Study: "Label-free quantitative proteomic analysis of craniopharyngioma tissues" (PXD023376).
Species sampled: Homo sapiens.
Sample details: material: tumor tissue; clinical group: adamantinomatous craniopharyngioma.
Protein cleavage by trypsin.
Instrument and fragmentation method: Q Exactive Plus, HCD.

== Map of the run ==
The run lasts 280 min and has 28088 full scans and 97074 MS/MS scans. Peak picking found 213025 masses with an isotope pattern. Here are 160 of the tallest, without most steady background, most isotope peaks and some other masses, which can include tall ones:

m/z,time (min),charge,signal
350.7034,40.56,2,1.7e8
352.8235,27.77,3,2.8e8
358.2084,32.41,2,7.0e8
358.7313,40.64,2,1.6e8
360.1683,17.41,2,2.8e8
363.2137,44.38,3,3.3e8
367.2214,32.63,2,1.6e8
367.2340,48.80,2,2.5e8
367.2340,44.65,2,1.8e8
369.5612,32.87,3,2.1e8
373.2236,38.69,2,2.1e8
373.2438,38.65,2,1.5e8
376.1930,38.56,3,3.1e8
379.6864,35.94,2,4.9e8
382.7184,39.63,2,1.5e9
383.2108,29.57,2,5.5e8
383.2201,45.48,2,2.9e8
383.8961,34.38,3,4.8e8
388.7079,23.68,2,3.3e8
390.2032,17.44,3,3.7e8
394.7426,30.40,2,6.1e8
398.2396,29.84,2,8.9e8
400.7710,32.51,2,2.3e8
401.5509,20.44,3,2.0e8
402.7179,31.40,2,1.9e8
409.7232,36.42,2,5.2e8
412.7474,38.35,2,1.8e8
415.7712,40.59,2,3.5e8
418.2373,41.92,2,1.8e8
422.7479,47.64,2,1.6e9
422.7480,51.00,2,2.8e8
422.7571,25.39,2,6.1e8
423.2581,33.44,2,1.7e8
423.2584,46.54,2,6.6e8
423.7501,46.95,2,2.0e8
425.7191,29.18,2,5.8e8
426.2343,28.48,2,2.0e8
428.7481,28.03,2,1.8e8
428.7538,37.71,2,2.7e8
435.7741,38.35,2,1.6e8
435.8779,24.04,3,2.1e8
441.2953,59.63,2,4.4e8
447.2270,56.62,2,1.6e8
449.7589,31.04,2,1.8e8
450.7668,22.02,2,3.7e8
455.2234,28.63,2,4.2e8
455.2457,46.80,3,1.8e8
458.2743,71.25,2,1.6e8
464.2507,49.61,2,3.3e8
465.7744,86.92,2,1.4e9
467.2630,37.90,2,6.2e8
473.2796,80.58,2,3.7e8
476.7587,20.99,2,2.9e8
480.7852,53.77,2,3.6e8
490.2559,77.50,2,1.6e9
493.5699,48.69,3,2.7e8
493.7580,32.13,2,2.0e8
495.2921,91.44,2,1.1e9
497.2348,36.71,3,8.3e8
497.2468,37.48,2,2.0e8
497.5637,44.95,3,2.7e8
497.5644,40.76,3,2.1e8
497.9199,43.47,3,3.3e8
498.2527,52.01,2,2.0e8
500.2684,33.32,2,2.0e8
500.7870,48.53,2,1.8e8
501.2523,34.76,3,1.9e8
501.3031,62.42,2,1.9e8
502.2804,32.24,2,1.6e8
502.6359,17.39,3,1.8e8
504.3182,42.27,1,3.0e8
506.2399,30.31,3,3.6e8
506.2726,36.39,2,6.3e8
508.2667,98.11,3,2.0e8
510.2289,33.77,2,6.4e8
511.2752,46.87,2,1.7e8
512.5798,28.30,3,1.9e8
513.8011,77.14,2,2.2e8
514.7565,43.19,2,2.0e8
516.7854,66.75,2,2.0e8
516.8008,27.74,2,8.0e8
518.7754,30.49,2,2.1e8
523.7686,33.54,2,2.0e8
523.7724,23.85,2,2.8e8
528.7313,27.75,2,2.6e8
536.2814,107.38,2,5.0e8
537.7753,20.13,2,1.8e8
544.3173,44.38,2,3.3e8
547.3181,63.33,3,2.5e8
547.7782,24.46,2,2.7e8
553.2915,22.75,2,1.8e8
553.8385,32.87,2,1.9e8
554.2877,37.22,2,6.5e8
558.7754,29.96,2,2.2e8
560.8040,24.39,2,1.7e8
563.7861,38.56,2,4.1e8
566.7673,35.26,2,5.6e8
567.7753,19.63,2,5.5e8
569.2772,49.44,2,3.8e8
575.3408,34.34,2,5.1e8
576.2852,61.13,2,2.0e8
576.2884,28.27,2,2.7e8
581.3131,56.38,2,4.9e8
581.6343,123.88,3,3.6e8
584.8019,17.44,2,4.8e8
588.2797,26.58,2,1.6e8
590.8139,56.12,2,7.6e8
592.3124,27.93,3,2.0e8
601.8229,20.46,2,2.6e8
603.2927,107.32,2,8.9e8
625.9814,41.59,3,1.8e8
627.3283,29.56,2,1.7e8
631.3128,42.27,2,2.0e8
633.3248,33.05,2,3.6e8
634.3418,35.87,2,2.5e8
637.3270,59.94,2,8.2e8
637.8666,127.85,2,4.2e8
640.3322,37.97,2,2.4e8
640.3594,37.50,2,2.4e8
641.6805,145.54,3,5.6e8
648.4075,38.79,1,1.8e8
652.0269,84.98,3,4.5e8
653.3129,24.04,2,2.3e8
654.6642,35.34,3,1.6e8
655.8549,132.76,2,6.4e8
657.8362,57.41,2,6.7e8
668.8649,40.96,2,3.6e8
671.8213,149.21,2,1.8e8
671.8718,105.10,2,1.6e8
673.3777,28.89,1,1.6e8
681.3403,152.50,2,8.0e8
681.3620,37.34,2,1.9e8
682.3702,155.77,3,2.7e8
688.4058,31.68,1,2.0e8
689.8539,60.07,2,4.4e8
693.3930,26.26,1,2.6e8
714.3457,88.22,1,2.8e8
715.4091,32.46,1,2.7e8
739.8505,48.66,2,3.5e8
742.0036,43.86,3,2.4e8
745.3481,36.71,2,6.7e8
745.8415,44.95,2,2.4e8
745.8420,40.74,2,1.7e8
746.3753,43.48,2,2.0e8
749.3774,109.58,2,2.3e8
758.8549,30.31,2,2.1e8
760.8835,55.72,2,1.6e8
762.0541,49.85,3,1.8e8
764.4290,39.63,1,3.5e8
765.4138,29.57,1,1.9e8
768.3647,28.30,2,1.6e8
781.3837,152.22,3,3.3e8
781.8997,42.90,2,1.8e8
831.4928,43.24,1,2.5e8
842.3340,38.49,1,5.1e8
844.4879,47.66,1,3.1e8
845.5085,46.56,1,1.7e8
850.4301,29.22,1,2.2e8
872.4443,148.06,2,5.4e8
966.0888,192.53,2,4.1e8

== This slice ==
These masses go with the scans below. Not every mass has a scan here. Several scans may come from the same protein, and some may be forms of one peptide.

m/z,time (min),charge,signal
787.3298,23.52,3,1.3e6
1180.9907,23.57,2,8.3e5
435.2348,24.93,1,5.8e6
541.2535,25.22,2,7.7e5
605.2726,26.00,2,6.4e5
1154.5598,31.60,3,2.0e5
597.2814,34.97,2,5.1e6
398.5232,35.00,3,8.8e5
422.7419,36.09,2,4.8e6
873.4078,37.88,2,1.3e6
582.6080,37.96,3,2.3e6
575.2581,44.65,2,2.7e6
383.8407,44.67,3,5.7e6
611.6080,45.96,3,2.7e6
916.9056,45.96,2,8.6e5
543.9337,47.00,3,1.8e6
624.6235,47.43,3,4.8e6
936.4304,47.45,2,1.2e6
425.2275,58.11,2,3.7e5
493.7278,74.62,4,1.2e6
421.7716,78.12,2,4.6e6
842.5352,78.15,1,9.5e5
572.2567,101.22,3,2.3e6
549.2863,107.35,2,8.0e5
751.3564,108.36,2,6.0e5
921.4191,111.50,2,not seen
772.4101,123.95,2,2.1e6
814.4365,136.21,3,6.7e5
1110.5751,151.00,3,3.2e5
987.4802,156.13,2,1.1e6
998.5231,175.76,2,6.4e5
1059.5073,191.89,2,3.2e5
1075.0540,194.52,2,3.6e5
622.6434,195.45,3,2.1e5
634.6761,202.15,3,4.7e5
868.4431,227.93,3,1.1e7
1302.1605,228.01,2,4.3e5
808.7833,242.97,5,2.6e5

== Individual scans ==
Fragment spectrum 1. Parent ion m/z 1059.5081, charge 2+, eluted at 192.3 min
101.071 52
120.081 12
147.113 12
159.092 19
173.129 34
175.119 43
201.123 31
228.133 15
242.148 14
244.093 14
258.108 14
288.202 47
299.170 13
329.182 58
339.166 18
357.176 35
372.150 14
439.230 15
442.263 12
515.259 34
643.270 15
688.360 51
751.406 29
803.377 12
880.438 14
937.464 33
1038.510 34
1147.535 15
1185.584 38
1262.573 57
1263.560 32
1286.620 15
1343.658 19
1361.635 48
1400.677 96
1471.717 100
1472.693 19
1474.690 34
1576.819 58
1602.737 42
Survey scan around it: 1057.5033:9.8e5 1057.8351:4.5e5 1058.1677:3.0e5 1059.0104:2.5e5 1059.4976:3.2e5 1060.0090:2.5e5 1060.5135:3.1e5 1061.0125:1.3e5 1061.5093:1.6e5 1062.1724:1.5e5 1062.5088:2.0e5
Assignment: none found

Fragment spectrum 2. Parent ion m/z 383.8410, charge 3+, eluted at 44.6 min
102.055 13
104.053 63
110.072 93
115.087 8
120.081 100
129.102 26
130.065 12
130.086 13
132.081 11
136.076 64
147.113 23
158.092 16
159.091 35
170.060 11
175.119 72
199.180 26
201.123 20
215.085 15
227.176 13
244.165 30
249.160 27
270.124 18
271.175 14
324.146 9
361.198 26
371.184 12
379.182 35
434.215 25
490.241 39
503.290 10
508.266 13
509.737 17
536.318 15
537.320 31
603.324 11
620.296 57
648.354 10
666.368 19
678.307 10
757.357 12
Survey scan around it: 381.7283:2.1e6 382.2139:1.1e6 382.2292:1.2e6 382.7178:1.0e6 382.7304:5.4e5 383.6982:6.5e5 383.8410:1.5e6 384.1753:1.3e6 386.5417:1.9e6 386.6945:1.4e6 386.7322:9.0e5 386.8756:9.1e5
Assignment: MGGFHWMQR (0.99)
Protein: Transcription elongation factor A protein-like 5 (TCEAL5, Q5H9L2) (or a close relative)
Annotation: 175.119: y1+, 434.215: y3+, 620.296: y4+, 757.357: y5+, 379.182: y5++, 509.737: y8++, 158.092: y1-NH3+, 324.146: internal-HW, 104.053: imm. M, 110.072: imm. H, 120.081: imm. F, 159.091: imm. W

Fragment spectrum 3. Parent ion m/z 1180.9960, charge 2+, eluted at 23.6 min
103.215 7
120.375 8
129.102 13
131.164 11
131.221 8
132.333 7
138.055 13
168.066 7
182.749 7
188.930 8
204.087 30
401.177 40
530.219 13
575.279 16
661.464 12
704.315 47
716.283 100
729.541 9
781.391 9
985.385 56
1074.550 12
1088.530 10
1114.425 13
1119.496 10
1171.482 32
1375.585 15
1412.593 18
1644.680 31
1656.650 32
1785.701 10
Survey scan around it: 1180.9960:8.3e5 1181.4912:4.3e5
Assignment: REDEGEPGDEGQLEDEGNQEK selected as M+1 (0.90)
Protein: Transcription elongation factor A protein-like 5 (TCEAL5, Q5H9L2)
Annotation: 575.279: y5+, 704.315: y6+, 1375.585: y12+, 1644.680: y15+, 401.177: b3+, 530.219: b4+, 716.283: b6+, 985.385: b9+, 1114.425: b10+, 1412.593: b13+, 1656.650: b15+, 1785.701: b16+, 129.102: y1-H2O+, 1171.482: precursor-H2O++

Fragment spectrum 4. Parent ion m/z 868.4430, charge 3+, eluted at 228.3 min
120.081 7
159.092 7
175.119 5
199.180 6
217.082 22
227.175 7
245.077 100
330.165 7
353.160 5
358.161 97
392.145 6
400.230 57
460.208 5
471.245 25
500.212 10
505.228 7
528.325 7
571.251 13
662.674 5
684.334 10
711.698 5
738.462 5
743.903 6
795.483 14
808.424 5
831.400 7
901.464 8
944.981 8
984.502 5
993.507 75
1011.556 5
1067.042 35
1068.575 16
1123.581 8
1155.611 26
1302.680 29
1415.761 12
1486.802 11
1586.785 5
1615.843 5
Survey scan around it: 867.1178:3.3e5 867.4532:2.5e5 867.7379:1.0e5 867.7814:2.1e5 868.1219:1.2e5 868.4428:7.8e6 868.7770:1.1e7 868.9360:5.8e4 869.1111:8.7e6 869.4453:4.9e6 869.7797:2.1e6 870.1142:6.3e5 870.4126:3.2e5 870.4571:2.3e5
Assignment: DELLFPSWEALFSGSEGPLKPGAR (0.99)
Protein: Collagen alpha-1(XVIII) chain (COL18A1, P39060)
Annotation: 175.119: y1+, 400.230: y4+, 528.325: y5+, 738.462: y7+, 795.483: y8+, 1011.556: y10+, 1068.575: y11+, 1155.611: y12+, 1302.680: y13+, 1415.761: y14+, 1486.802: y15+, 743.903: y15++, 1615.843: y16+, 808.424: y16++, 901.464: y17++, 944.981: y18++, 993.507: y19++, 1067.042: y20++, 1123.581: y21++, 245.077: b2+, 358.161: b3+, 471.245: b4+, 984.502: y19-H2O++, 217.082: a2+, 330.165: a3+, 199.180: internal-LL-CO, 227.175: internal-LL, 500.212: internal-PSWE, 571.251: internal-PSWEA, 684.334: internal-PSWEAL, 120.081: imm. F, 159.092: imm. W

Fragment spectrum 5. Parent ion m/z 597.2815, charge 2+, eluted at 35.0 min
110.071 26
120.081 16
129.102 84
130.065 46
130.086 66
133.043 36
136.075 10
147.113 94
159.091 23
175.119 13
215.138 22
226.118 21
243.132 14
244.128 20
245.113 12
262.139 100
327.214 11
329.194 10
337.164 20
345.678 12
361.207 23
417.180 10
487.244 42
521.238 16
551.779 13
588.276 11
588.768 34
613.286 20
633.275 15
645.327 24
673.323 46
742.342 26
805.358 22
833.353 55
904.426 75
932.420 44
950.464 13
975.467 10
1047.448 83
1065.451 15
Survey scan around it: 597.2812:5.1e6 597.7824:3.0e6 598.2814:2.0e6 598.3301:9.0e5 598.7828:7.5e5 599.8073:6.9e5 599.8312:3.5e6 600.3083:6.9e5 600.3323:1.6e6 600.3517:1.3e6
Assignment: RGIC(cam)WC(cam)VDK (0.99)
Protein: Insulin-like growth factor-binding protein 5 (IGFBP5, P24593)
Annotation: 147.113: y1+, 262.139: y2+, 361.207: y3+, 521.238: y4+, 327.214: b3+, 487.244: b4+, 244.128: b4++, 673.323: b5+, 337.164: b5++, 833.353: b6+, 417.180: b6++, 932.420: b7+, 1047.448: b8+, 129.102: y1-H2O+, 130.086: y1-NH3+, 245.113: y2-NH3+, 645.327: a5+, 805.358: a6+, 904.426: a7+, 588.276: precursor-H2O++, 588.768: precursor-NH3++, 133.043: imm. C(cam), 159.091: imm. W

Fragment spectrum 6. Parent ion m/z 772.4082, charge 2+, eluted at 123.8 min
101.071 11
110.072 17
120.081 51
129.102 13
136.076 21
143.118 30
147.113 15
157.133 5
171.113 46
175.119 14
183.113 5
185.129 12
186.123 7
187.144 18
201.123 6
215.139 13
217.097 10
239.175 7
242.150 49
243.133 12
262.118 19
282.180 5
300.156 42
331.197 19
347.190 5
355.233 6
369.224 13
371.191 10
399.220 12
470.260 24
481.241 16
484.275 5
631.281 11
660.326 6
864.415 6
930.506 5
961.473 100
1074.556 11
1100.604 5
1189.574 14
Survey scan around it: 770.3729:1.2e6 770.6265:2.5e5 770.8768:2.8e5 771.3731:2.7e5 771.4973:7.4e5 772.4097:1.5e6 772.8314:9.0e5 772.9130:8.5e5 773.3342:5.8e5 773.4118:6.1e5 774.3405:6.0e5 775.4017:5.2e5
Assignment: AVALDLPGFGNSAPSK (0.99)
Protein: Protein ABHD14A (ABHD14A, Q9BUJ0)
Annotation: 147.113: y1+, 331.197: y3+, 660.326: y7+, 864.415: y9+, 961.473: y10+, 481.241: y10++, 1074.556: y11+, 1189.574: y12+, 171.113: b2+, 242.150: b3+, 355.233: b4+, 470.260: b5+, 129.102: y1-H2O+, 143.118: a2+, 157.133: internal-AL-CO, 185.129: internal-AL, 262.118: internal-GFG, 300.156: internal-ALD, 399.220: internal-VALD, 120.081: imm. F

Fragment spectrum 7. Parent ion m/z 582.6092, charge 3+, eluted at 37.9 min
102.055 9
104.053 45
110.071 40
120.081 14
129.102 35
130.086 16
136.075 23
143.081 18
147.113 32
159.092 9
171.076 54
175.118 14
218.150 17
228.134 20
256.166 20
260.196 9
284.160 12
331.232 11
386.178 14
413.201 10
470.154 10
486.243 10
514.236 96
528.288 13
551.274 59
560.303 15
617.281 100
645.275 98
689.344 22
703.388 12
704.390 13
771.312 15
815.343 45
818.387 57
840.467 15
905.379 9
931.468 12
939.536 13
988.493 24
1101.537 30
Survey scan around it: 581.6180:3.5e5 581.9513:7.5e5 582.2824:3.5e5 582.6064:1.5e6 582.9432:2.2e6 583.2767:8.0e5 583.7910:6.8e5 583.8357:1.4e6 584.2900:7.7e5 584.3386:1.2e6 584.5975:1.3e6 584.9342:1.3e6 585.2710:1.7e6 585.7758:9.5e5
Assignment: RGGDAGMP(ox)GIEENDLAK (0.99)
Protein: Protein GOLM2 (GOLM2, Q6P4E1)
Annotation: 147.113: y1+, 218.150: y2+, 331.232: y3+, 560.303: y5+, 689.344: y6+, 818.387: y7+, 931.468: y8+, 988.493: y9+, 1101.537: y10+, 551.274: y10++, 386.178: b4+, 514.236: b6+, 645.275: b7+, 815.343: b9+, 129.102: y1-H2O+, 130.086: y1-NH3+, 486.243: a6+, 617.281: a7+, 143.081: internal-P(ox)G-CO, 171.076: internal-P(ox)G, 284.160: internal-P(ox)GI, 413.201: internal-P(ox)GIE, 102.055: imm. E, 104.053: imm. M

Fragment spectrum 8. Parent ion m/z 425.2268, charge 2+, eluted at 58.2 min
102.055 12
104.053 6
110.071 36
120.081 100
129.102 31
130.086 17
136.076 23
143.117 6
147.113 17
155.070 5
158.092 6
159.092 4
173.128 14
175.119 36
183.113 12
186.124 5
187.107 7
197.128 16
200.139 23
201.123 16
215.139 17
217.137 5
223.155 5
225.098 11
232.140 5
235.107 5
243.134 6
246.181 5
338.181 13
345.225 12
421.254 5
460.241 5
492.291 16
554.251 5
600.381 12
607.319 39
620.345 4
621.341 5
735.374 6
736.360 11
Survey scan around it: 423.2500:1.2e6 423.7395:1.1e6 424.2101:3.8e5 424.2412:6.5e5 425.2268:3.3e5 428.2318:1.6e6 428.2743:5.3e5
Assignment: LEDFLGR (0.75) or EIDAFVR (0.25)
Protein: von Willebrand factor A domain-containing protein 7 (VWA7, Q9Y334), if the peptide is right
Annotation (best match): 175.119: y1+, 232.140: y2+, 345.225: y3+, 492.291: y4+, 607.319: y5+, 736.360: y6+, 243.134: b2+, 158.092: y1-NH3+, 215.139: a2+, 102.055: imm. E, 120.081: imm. F

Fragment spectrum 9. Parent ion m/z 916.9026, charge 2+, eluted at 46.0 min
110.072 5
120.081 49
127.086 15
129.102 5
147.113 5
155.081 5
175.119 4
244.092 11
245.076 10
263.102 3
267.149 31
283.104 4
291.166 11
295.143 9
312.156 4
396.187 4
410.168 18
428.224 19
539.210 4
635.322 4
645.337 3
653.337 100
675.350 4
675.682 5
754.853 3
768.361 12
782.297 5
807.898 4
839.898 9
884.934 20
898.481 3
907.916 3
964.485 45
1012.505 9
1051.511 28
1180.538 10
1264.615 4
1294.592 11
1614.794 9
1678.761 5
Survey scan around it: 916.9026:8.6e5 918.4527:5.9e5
Assignment: FFDENESPVDPQHGSK (0.90)
Protein: Protein GOLM2 (GOLM2, Q6P4E1)
Annotation: 147.113: y1+, 291.166: y3+, 428.224: y4+, 653.337: y6+, 768.361: y7+, 964.485: y9+, 1051.511: y10+, 1180.538: y11+, 1294.592: y12+, 295.143: b2+, 410.168: b3+, 539.210: b4+, 782.297: b6+, 129.102: y1-H2O+, 635.322: y6-H2O+, 267.149: a2+, 907.916: precursor-H2O++, 244.092: internal-EN, 245.076: internal-DE, 263.102: internal-FD, 312.156: internal-PVD, 110.072: imm. H, 120.081: imm. F

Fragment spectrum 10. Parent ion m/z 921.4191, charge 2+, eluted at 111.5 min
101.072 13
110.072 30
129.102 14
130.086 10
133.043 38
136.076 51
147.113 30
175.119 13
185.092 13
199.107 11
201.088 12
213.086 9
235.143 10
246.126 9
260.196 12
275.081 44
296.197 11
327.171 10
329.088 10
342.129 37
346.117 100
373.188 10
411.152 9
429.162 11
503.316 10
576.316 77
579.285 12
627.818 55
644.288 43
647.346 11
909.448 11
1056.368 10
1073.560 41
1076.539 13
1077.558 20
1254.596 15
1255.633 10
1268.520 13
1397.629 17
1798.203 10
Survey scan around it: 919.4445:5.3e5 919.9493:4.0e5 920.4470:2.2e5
Assignment: C(cam)NAVGQMATDFAPGFQK (0.90)
Protein: Importin-5 (IPO5, O00410)
Annotation: 147.113: y1+, 576.316: y5+, 647.346: y6+, 909.448: y8+, 275.081: b2+, 346.117: b3+, 129.102: y1-H2O+, 130.086: y1-NH3+, 329.088: b3-NH3+, 133.043: a1+, 373.188: internal-FAPG, 101.072: imm. Q

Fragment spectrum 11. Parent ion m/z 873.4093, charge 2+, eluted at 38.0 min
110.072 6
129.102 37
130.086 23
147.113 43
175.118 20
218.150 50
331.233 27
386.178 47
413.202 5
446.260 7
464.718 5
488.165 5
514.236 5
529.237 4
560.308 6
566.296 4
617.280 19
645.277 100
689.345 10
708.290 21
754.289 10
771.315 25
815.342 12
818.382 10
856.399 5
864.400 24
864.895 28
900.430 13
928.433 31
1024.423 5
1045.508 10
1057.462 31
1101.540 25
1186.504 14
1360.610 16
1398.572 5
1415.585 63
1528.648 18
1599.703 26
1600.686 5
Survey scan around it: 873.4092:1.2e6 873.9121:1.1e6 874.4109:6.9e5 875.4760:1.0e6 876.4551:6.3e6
The same neutral mass as scan 7, at another charge and at about the same time. Recurring here: that scan's b9+, y1+, y2+, y3+, y5+, y6+, y7+ and y10+.
Assignment: RGGDAGMP(ox)GIEENDLAK (0.98)
Protein: Protein GOLM2 (GOLM2, Q6P4E1)
Annotation: 147.113: y1+, 218.150: y2+, 331.233: y3+, 446.260: y4+, 560.308: y5+, 689.345: y6+, 818.382: y7+, 1101.540: y10+, 386.178: b4+, 514.236: b6+, 645.277: b7+, 815.342: b9+, 928.433: b10+, 464.718: b10++, 1057.462: b11+, 529.237: b11++, 1186.504: b12+, 1415.585: b14+, 708.290: b14++, 1599.703: b16+, 129.102: y1-H2O+, 130.086: y1-NH3+, 617.280: a7+, 900.430: a10+, 864.400: precursor-H2O++, 864.895: precursor-NH3++, 413.202: internal-P(ox)GIE, 488.165: internal-EEND

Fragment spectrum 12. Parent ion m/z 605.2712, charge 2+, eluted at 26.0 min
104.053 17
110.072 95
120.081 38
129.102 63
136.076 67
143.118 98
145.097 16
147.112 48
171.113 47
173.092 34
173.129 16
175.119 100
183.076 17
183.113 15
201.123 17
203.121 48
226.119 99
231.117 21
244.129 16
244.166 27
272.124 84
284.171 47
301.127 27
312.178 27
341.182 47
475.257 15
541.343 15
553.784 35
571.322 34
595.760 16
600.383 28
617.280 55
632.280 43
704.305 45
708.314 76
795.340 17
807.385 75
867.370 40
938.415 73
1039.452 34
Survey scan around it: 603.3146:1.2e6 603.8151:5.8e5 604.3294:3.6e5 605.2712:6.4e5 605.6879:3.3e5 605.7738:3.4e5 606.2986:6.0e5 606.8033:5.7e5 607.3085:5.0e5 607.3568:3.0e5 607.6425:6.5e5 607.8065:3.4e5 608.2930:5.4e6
Assignment: GDVMVTC(cam)YHK (0.99)
Protein: Tensin-2 (TNS2, Q63HR2)
Annotation: 147.112: y1+, 284.171: y2+, 708.314: y5+, 807.385: y6+, 938.415: y7+, 272.124: b3+, 129.102: y1-H2O+, 244.129: a3+, 104.053: imm. M, 110.072: imm. H, 136.076: imm. Y

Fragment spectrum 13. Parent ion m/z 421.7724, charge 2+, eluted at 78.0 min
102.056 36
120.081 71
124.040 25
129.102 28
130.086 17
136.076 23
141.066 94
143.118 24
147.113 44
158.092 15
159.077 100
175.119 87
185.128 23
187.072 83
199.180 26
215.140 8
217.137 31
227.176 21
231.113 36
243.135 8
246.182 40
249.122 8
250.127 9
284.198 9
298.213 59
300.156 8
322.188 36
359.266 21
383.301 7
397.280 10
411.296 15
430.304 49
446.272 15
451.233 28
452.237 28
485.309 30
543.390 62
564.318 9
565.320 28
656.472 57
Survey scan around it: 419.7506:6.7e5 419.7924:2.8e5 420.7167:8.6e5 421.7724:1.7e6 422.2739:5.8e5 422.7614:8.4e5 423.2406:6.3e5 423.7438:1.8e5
Assignment: GELLALVK (0.99)
Protein: CDK5 regulatory subunit-associated protein 3 (CDK5RAP3, Q96JB5)
Annotation: 147.113: y1+, 246.182: y2+, 359.266: y3+, 430.304: y4+, 543.390: y5+, 656.472: y6+, 187.072: b2+, 300.156: b3+, 129.102: y1-H2O+, 130.086: y1-NH3+, 159.077: a2+, 284.198: internal-ALV, 298.213: internal-LLA, 397.280: internal-LALV, 411.296: internal-LLAL, 102.056: imm. E

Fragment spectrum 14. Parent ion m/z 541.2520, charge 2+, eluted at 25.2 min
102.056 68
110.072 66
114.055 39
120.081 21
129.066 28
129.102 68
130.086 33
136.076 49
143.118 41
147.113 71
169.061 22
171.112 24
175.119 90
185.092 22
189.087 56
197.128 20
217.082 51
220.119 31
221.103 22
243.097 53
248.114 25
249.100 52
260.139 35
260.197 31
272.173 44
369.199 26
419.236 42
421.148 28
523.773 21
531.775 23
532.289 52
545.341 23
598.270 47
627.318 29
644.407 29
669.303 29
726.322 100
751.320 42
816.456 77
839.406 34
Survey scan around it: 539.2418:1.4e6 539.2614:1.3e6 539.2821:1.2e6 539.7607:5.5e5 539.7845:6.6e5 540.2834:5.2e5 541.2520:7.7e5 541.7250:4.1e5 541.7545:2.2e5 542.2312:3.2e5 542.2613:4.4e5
Assignment: (ac)-AELGAGGDGHR (0.90)
Protein: Ensconsin (MAP7, Q14244)
Annotation: 175.119: y1+, 369.199: y3+, 598.270: y6+, 669.303: y7+, 726.322: y8+, 839.406: y9+, 114.055: b1+, 243.097: b2+, 102.056: imm. E, 110.072: imm. H

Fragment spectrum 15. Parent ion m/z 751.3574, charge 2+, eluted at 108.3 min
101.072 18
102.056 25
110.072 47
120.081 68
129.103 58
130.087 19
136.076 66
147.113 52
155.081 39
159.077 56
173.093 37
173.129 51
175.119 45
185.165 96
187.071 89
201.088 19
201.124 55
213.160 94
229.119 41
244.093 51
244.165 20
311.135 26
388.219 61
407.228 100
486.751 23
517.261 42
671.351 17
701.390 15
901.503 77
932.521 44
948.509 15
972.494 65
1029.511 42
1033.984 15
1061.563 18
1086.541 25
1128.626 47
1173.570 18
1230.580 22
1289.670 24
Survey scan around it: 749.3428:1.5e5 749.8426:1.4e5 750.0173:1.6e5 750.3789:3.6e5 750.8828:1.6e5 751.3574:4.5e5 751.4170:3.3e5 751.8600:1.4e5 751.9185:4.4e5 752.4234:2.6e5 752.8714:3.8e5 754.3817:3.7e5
Assignment: AEAGSGGPGFTFTFR (0.99)
Protein: DnaJ homolog subfamily B member 2 (DNAJB2, P25686)
Annotation: 175.119: y1+, 671.351: y5+, 972.494: y8+, 486.751: y8++, 1029.511: y9+, 1086.541: y10+, 1173.570: y11+, 1230.580: y12+, 201.088: b2+, 311.135: b4-H2O+, 173.093: a2+, 102.056: imm. E, 120.081: imm. F
Likely interfering peptide: LVVEEGLNQLPYK (2+), giving 147.113: y1+, 213.160: b2+, 407.228: y3+, 932.521: y8+, 1061.563: y9+, 1289.670: y11+

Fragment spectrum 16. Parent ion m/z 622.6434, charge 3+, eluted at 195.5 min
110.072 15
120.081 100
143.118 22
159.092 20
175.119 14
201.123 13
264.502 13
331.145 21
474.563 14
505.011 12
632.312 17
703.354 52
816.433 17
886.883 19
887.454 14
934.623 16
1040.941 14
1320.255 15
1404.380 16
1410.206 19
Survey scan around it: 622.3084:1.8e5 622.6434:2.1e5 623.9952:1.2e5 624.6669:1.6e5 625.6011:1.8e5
Assignment: unknown

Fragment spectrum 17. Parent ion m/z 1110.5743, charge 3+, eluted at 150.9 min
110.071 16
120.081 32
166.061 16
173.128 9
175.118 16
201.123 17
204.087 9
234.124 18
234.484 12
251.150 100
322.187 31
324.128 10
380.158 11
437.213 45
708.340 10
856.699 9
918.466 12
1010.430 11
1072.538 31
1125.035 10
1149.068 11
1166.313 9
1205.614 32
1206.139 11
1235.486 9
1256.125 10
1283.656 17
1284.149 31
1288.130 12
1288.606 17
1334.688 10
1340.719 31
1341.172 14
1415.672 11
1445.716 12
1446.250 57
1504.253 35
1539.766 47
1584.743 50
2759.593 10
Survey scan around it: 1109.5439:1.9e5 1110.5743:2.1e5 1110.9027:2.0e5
Assignment: HIVPMMRSESMEITESLVLGLGRTNPGAFR selected as M+1 (0.60) or another sequence or form (0.40)
Protein: Protein furry homolog-like (FRYL, O94915), if the peptide is right
Annotation: 175.118: y1+, 322.187: y2+, 1539.766: y28++, 251.150: b2+, 1284.149: b23++, 1334.688: b24++, 1504.253: b28++, 1340.719: y13-NH3+, 173.128: internal-SL-CO, 201.123: internal-SL, 110.071: imm. H, 120.081: imm. F

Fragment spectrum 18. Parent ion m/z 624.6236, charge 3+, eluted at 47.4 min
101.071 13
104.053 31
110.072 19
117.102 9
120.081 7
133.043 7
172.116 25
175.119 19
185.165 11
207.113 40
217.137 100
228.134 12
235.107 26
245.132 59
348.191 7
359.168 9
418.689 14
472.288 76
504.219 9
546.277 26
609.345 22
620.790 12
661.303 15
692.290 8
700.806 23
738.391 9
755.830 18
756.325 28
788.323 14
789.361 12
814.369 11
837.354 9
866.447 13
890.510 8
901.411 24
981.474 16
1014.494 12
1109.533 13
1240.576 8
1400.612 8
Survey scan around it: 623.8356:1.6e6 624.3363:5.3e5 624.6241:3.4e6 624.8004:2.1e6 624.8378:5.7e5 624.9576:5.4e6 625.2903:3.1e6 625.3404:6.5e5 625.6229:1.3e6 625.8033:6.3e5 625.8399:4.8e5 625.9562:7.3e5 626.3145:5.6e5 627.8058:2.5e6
Assignment: MLVQC(cam)MQDQEHPSIR (0.99)
Protein: Importin-5 (IPO5, O00410)
Annotation: 175.119: y1+, 472.288: y4+, 609.345: y5+, 738.391: y6+, 866.447: y7+, 981.474: y8+, 1109.533: y9+, 1240.576: y10+, 620.790: y10++, 1400.612: y11+, 700.806: y11++, 814.369: y13++, 245.132: b2+, 228.134: y4-NH3++, 755.830: y12-H2O++, 756.325: y12-NH3++, 217.137: a2+, 101.071: imm. Q, 104.053: imm. M, 110.072: imm. H, 133.043: imm. C(cam)
Likely interfering peptide: SFILEEHMDK (2+), giving 235.107: b2+, 348.191: b3+, 788.323: y6+, 901.411: y7+, 1014.494: y8+

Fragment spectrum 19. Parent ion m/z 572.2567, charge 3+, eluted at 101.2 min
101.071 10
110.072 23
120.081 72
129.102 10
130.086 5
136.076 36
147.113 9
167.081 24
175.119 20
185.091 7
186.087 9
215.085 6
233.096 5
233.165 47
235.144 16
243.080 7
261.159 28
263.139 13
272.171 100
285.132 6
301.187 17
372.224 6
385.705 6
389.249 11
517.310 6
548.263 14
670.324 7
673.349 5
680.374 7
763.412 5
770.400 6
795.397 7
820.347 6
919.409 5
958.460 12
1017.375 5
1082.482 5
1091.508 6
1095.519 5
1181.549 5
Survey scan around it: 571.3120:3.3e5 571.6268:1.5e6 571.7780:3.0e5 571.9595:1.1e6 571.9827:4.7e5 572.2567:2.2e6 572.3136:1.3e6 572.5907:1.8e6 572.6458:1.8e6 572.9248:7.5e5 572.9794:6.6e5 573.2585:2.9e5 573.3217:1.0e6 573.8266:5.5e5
Assignment: EMDPFHYDYQTLR (0.99)
Protein: FXYD domain-containing ion transport regulator 6 (FXYD6, Q9H0Q3)
Annotation: 175.119: y1+, 389.249: y3+, 517.310: y4+, 680.374: y5+, 795.397: y6+, 958.460: y7+, 1095.519: y8+, 548.263: y8++, 670.324: y10++, 372.224: y3-NH3+, 243.080: b2-H2O+, 1017.375: b8-H2O+, 233.096: a2+, 285.132: internal-FH, 101.071: imm. Q, 110.072: imm. H, 120.081: imm. F, 136.076: imm. Y

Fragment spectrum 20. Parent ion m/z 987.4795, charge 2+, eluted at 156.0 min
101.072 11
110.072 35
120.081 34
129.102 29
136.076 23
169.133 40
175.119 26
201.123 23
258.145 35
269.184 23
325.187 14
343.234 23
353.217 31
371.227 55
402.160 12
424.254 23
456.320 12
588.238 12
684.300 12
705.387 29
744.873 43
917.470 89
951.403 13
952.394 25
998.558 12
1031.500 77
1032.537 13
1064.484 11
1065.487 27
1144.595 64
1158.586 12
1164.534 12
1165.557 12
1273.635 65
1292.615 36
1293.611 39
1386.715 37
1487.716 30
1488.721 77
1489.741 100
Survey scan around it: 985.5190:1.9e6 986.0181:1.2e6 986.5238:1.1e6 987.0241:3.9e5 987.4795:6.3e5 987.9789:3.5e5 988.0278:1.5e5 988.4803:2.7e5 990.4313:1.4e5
Assignment: DTANWLEINPDTGAISTR (0.90)
Protein: Cadherin-1 (CDH1, P12830)
Annotation: 175.119: y1+, 705.387: y7+, 917.470: y9+, 1031.500: y10+, 1144.595: y11+, 1273.635: y12+, 1386.715: y13+, 402.160: b4+, 588.238: b5+, 684.300: b6-NH3+, 325.187: internal-INP

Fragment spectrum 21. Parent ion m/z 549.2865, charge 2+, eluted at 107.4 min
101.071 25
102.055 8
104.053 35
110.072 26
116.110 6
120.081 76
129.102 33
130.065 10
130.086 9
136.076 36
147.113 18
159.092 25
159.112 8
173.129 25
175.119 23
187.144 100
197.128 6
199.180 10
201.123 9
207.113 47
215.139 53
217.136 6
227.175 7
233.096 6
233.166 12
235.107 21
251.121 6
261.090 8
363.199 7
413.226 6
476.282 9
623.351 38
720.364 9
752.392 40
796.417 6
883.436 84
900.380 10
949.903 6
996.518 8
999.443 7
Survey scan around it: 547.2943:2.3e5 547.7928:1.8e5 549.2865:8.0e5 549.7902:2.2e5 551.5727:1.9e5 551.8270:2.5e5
Assignment: TLMEFITSR (0.99)
Protein: Protein furry homolog-like (FRYL, O94915)
Annotation: 175.119: y1+, 363.199: y3+, 476.282: y4+, 623.351: y5+, 752.392: y6+, 883.436: y7+, 996.518: y8+, 215.139: b2+, 197.128: b2-H2O+, 187.144: a2+, 233.096: internal-ME-CO, 261.090: internal-ME, 102.055: imm. E, 104.053: imm. M, 120.081: imm. F

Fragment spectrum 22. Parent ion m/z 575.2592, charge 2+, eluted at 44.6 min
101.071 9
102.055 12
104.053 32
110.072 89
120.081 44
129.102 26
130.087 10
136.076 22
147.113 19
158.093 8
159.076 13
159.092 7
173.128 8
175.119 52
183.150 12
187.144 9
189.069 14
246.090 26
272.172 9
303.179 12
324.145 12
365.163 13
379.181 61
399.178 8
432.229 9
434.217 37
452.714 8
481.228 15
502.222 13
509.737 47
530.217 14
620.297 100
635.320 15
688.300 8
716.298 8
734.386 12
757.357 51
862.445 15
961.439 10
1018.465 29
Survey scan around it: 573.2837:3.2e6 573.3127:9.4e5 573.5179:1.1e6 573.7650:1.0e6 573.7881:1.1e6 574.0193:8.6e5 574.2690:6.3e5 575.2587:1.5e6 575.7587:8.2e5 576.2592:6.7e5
Same neutral mass as scan 2, in a different charge state and at about the same time. The peaks in common include that scan's y1+, y3+, y4+, y5+, y5++ and y8++.
Assignment: MGGFHWMQR (0.99)
Protein: Transcription elongation factor A protein-like 5 (TCEAL5, Q5H9L2) (or a close relative)
Annotation: 175.119: y1+, 303.179: y2+, 434.217: y3+, 620.297: y4+, 757.357: y5+, 379.181: y5++, 452.714: y6++, 961.439: y7+, 481.228: y7++, 1018.465: y8+, 509.737: y8++, 189.069: b2+, 246.090: b3+, 530.217: b5+, 716.298: b6+, 158.093: y1-NH3+, 502.222: a5+, 688.300: a6+, 324.145: internal-HW, 399.178: internal-GGFH, 101.071: imm. Q, 104.053: imm. M, 110.072: imm. H, 120.081: imm. F, 159.092: imm. W

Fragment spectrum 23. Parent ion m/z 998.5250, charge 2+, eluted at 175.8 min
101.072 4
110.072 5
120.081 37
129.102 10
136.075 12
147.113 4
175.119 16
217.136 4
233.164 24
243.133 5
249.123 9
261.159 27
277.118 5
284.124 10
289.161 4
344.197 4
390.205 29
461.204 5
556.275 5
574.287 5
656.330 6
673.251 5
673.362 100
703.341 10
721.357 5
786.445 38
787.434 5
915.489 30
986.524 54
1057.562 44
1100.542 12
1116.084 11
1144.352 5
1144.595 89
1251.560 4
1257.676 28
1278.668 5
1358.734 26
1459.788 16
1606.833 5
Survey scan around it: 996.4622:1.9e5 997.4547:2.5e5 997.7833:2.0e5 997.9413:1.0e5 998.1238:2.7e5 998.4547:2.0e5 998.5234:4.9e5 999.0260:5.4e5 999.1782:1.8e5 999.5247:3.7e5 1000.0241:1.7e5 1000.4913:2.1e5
Assignment: FLEFTTLSAAELPGSSAVR (0.99)
Protein: Raftlin (RFTN1, Q14699)
Annotation: 175.119: y1+, 673.362: y7+, 786.445: y8+, 915.489: y9+, 986.524: y10+, 1057.562: y11+, 1144.595: y12+, 1257.676: y13+, 1358.734: y14+, 1606.833: y16+, 261.159: b2+, 390.205: b3+, 656.330: y7-NH3+, 721.357: b6-H2O+, 233.164: a2+, 243.133: internal-LE, 249.123: internal-FT, 277.118: internal-EF, 120.081: imm. F

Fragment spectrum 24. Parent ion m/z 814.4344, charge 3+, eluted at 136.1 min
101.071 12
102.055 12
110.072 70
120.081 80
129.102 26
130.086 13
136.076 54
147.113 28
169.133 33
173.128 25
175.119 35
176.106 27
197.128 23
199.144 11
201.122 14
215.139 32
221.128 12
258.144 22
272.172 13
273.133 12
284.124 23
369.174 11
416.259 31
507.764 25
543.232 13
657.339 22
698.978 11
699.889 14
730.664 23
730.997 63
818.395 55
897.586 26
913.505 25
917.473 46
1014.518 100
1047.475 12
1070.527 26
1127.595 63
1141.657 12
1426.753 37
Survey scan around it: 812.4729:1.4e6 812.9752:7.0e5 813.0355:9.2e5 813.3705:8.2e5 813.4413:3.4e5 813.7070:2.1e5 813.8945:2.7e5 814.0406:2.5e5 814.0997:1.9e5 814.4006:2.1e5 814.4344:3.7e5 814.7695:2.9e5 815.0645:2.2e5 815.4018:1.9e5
Assignment: PGELGLPHPLSTGGLPVASEDGALR selected as M+1 (0.90)
Annotation: 175.119: y1+, 416.259: y4+, 818.395: y8+, 917.473: y9+, 1014.518: y10+, 507.764: y10++, 1127.595: y11+, 284.124: b3+, 657.339: b14++, 1426.753: b15+, 169.133: internal-PV-CO, 173.128: internal-LS-CO, 197.128: internal-PV, 201.122: internal-LS, 258.144: internal-VAS, 102.055: imm. E, 110.072: imm. H

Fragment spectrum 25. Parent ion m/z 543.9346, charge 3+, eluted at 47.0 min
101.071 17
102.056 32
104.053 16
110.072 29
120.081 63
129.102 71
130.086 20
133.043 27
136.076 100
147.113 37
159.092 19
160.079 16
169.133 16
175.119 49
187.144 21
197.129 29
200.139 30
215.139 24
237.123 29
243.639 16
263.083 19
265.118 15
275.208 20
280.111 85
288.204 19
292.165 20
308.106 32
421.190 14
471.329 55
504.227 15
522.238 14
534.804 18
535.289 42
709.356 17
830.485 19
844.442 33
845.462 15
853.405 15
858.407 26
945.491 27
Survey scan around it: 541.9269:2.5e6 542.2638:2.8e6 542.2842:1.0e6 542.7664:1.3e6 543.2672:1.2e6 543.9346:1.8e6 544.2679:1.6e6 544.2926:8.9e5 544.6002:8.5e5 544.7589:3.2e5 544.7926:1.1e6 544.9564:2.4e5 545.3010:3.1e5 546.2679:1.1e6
Assignment: C(cam)FITYTDEEPVKK (0.99)
Protein: Heterogeneous nuclear ribonucleoprotein D-like (HNRNPDL, O14979)
Annotation: 147.113: y1+, 275.208: y2+, 471.329: y4+, 844.442: y7+, 945.491: y8+, 308.106: b2+, 421.190: b3+, 522.238: b4+, 129.102: y1-H2O+, 130.086: y1-NH3+, 504.227: b4-H2O+, 133.043: a1+, 280.111: a2+, 169.133: internal-PV-CO, 187.144: internal-IT-CO, 197.129: internal-PV, 215.139: internal-IT, 237.123: internal-TY-CO, 265.118: internal-TY, 102.056: imm. E, 120.081: imm. F, 136.076: imm. Y

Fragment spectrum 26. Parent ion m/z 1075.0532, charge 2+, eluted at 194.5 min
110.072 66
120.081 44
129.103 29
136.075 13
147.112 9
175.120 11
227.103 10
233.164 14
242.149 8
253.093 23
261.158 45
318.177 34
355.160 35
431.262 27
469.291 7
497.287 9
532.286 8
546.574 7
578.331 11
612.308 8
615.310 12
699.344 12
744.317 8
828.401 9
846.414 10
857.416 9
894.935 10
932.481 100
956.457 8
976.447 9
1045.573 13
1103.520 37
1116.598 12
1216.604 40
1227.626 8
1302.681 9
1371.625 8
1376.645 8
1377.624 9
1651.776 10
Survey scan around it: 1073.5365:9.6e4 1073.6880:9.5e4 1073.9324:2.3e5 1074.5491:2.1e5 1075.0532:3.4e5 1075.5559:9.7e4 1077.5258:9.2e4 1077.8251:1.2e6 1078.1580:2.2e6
Assignment: unknown

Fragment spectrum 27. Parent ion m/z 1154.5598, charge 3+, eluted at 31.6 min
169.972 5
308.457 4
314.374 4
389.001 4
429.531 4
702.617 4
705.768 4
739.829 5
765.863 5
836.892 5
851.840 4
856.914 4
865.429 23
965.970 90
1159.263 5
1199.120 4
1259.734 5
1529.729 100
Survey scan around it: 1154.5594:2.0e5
Assignment: EGLTGTGTGPSRAEAGSGGPGFTFTFRSPEEVFR selected as M+2 (0.60) or another sequence or form (0.40)
Protein: DnaJ homolog subfamily B member 2 (DNAJB2, P25686), if the peptide is right
Annotation: 965.970: y17++, 1529.729: b17+

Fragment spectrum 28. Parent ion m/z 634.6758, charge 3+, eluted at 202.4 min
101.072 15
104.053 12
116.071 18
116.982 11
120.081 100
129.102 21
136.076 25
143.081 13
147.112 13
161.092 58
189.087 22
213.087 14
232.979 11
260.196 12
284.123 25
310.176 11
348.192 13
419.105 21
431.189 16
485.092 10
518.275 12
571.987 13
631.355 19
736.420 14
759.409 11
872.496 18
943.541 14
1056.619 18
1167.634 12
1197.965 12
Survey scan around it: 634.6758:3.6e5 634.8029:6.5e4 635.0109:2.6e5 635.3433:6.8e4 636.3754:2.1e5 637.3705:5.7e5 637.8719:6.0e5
Assignment: TSPDAFVQLALQLAHYK (0.99)
Protein: Carnitine O-palmitoyltransferase 1, liver isoform (CPT1A, P50416)
Annotation: 147.112: y1+, 310.176: y2+, 518.275: y4+, 631.355: y5+, 759.409: y6+, 872.496: y7+, 943.541: y8+, 1056.619: y9+, 189.087: b2+, 129.102: y1-H2O+, 161.092: a2+, 213.087: internal-PD, 284.123: internal-PDA, 431.189: internal-PDAF, 101.072: imm. Q, 120.081: imm. F, 136.076: imm. Y

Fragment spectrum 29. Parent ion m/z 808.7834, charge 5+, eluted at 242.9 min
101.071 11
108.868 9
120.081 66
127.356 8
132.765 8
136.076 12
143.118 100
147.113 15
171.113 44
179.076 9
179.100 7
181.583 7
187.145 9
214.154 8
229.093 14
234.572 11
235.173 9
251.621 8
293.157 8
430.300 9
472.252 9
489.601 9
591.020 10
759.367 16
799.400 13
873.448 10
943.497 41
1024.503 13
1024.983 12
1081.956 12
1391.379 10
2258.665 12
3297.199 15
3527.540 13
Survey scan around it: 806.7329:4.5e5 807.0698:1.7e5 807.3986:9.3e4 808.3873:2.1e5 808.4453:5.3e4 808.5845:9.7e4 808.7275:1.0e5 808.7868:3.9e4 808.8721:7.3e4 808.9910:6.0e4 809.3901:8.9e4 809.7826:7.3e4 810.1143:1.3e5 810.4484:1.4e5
Assignment: unknown

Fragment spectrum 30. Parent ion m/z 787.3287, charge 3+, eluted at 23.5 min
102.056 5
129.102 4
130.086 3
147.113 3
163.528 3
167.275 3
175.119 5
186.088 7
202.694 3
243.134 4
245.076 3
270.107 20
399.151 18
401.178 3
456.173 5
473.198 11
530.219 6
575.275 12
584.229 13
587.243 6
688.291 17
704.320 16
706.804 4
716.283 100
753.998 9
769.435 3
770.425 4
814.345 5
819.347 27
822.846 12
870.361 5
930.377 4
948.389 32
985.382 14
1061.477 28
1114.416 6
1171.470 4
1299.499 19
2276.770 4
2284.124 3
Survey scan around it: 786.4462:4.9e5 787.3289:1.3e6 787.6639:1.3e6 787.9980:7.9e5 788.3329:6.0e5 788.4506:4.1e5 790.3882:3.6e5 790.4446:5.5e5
Assignment: REDEGEPGDEGQLEDEGNQEK (0.99)
Protein: Transcription elongation factor A protein-like 5 (TCEAL5, Q5H9L2)
Annotation: 147.113: y1+, 575.275: y5+, 704.320: y6+, 819.347: y7+, 948.389: y8+, 1061.477: y9+, 688.291: y12++, 822.846: y15++, 401.178: b3+, 530.219: b4+, 587.243: b5+, 716.283: b6+, 870.361: b8+, 985.382: b9+, 1114.416: b10+, 1171.470: b11+, 1299.499: b12+, 706.804: b13++, 129.102: y1-H2O+, 130.086: y1-NH3+, 930.377: y8-H2O+, 814.345: y15-NH3++, 186.088: internal-GQ, 243.134: internal-LE, 245.076: internal-ED, 270.107: internal-PGD, 399.151: internal-EPGD, 456.173: internal-PGDEG, 584.229: internal-PGDEGQ, 102.056: imm. E

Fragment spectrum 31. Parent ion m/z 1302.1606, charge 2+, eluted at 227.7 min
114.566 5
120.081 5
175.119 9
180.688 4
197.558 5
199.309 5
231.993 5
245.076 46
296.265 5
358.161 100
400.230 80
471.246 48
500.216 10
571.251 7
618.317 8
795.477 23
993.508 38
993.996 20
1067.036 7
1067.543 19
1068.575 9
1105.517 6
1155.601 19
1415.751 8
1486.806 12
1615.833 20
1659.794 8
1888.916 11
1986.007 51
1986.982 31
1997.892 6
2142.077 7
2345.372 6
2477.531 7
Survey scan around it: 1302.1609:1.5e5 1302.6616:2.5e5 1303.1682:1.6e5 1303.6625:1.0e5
The same neutral mass as scan 4, in a different charge state. Recurring here: scan 4's y8+, y11+, y12+, y14+, y15+, y16+, y19++ and y20++.
Assignment: DELLFPSWEALFSGSEGPLKPGAR (0.99)
Protein: Collagen alpha-1(XVIII) chain (COL18A1, P39060)
Annotation: 175.119: y1+, 400.230: y4+, 795.477: y8+, 1068.575: y11+, 1155.601: y12+, 1415.751: y14+, 1486.806: y15+, 1615.833: y16+, 1986.007: y19+, 993.508: y19++, 1067.036: y20++, 245.076: b2+, 358.161: b3+, 471.246: b4+, 618.317: b5+, 500.216: internal-PSWE, 571.251: internal-PSWEA, 120.081: imm. F

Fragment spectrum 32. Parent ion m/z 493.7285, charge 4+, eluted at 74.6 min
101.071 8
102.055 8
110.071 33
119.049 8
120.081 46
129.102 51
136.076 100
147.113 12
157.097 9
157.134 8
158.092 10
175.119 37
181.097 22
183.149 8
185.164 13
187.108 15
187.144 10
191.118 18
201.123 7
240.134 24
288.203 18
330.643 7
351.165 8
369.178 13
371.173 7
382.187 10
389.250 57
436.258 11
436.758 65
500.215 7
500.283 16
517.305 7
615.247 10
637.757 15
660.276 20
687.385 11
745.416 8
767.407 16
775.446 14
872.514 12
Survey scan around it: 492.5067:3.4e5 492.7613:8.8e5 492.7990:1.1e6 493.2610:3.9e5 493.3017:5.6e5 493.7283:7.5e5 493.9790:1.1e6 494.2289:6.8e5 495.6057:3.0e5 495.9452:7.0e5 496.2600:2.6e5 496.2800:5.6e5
Compared with scan 19, this peptide measures about 257.14 Da heavier. The peaks in common include that scan's y1+, y3+ and y4+.
Assignment: EKEMDPFHYDYQTLR (0.90)
Protein: FXYD domain-containing ion transport regulator 6 (FXYD6, Q9H0Q3)
Annotation: 175.119: y1+, 288.203: y2+, 389.250: y3+, 517.305: y4+, 158.092: y1-NH3+, 500.283: y4-NH3+, 240.134: b2-H2O+, 369.178: b3-H2O+, 500.215: b4-H2O+, 615.247: b5-H2O+, 637.757: b10-H2O++, 102.055: a1+, 382.187: internal-PFH, 660.276: internal-PFHYD, 101.071: imm. Q, 110.071: imm. H, 120.081: imm. F, 136.076: imm. Y

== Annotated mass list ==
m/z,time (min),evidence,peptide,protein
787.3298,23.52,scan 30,REDEGEPGDEGQLEDEGNQEK,TCEAL5
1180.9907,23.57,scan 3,REDEGEPGDEGQLEDEGNQEK selected as M+1,TCEAL5
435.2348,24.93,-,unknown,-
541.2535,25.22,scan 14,(ac)-AELGAGGDGHR,MAP7
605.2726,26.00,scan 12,GDVMVTC(cam)YHK,TNS2
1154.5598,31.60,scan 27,EGLTGTGTGPSRAEAGSGGPGFTFTFRSPEEVFR selected as M+2 (uncertain),"DNAJB2, if the peptide is right"
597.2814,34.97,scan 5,RGIC(cam)WC(cam)VDK,IGFBP5
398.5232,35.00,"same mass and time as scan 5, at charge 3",RGIC(cam)WC(cam)VDK,IGFBP5
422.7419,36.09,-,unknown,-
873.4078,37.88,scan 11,RGGDAGMP(ox)GIEENDLAK,GOLM2
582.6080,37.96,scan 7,RGGDAGMP(ox)GIEENDLAK,GOLM2
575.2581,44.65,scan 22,MGGFHWMQR,TCEAL5 (or a close relative)
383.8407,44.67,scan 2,MGGFHWMQR,TCEAL5 (or a close relative)
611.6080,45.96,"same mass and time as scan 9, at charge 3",FFDENESPVDPQHGSK,GOLM2
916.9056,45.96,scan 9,FFDENESPVDPQHGSK,GOLM2
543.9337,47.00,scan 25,C(cam)FITYTDEEPVKK,HNRNPDL
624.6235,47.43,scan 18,MLVQC(cam)MQDQEHPSIR,IPO5
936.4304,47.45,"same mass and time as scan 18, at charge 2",MLVQC(cam)MQDQEHPSIR,IPO5
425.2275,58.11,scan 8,LEDFLGR (uncertain),"VWA7, if the peptide is right"
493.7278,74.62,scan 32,EKEMDPFHYDYQTLR,FXYD6
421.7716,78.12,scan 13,GELLALVK,CDK5RAP3
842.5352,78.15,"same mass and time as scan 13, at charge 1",GELLALVK,CDK5RAP3
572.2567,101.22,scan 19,EMDPFHYDYQTLR,FXYD6
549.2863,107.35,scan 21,TLMEFITSR,FRYL
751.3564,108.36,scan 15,AEAGSGGPGFTFTFR,DNAJB2
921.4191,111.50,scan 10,C(cam)NAVGQMATDFAPGFQK,IPO5
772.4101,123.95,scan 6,AVALDLPGFGNSAPSK,ABHD14A
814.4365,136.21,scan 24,PGELGLPHPLSTGGLPVASEDGALR selected as M+1,-
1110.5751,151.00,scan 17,HIVPMMRSESMEITESLVLGLGRTNPGAFR selected as M+1 (uncertain),"FRYL, if the peptide is right"
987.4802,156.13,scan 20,DTANWLEINPDTGAISTR,CDH1
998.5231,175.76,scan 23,FLEFTTLSAAELPGSSAVR,RFTN1
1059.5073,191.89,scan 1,unknown,-
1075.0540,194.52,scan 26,unknown,-
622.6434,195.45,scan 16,unknown,-
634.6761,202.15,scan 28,TSPDAFVQLALQLAHYK,CPT1A
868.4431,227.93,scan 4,DELLFPSWEALFSGSEGPLKPGAR,COL18A1
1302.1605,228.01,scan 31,DELLFPSWEALFSGSEGPLKPGAR,COL18A1
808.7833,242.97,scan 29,unknown,-

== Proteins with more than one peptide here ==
- Scans 2, 3, 22 and 30: 2 peptides of Transcription elongation factor A protein-like 5 (TCEAL5, Q5H9L2). These scans cover residues 54-74 and 165-173 of its 206 residues. 1 of the peptides could also come from a close relative.
- Scans 7, 9 and 11: 2 peptides of Protein GOLM2 (GOLM2, Q6P4E1). These scans cover residues 245-261 and 360-375 of its 436 residues.
- Scans 10 and 18: 2 peptides of Importin-5 (IPO5, O00410). These scans cover residues 176-190 and 420-436 of its 1097 residues.
- Scans 19 and 32: 2 peptides of FXYD domain-containing ion transport regulator 6 (FXYD6, Q9H0Q3). These scans cover residues 24-38 of its 95 residues.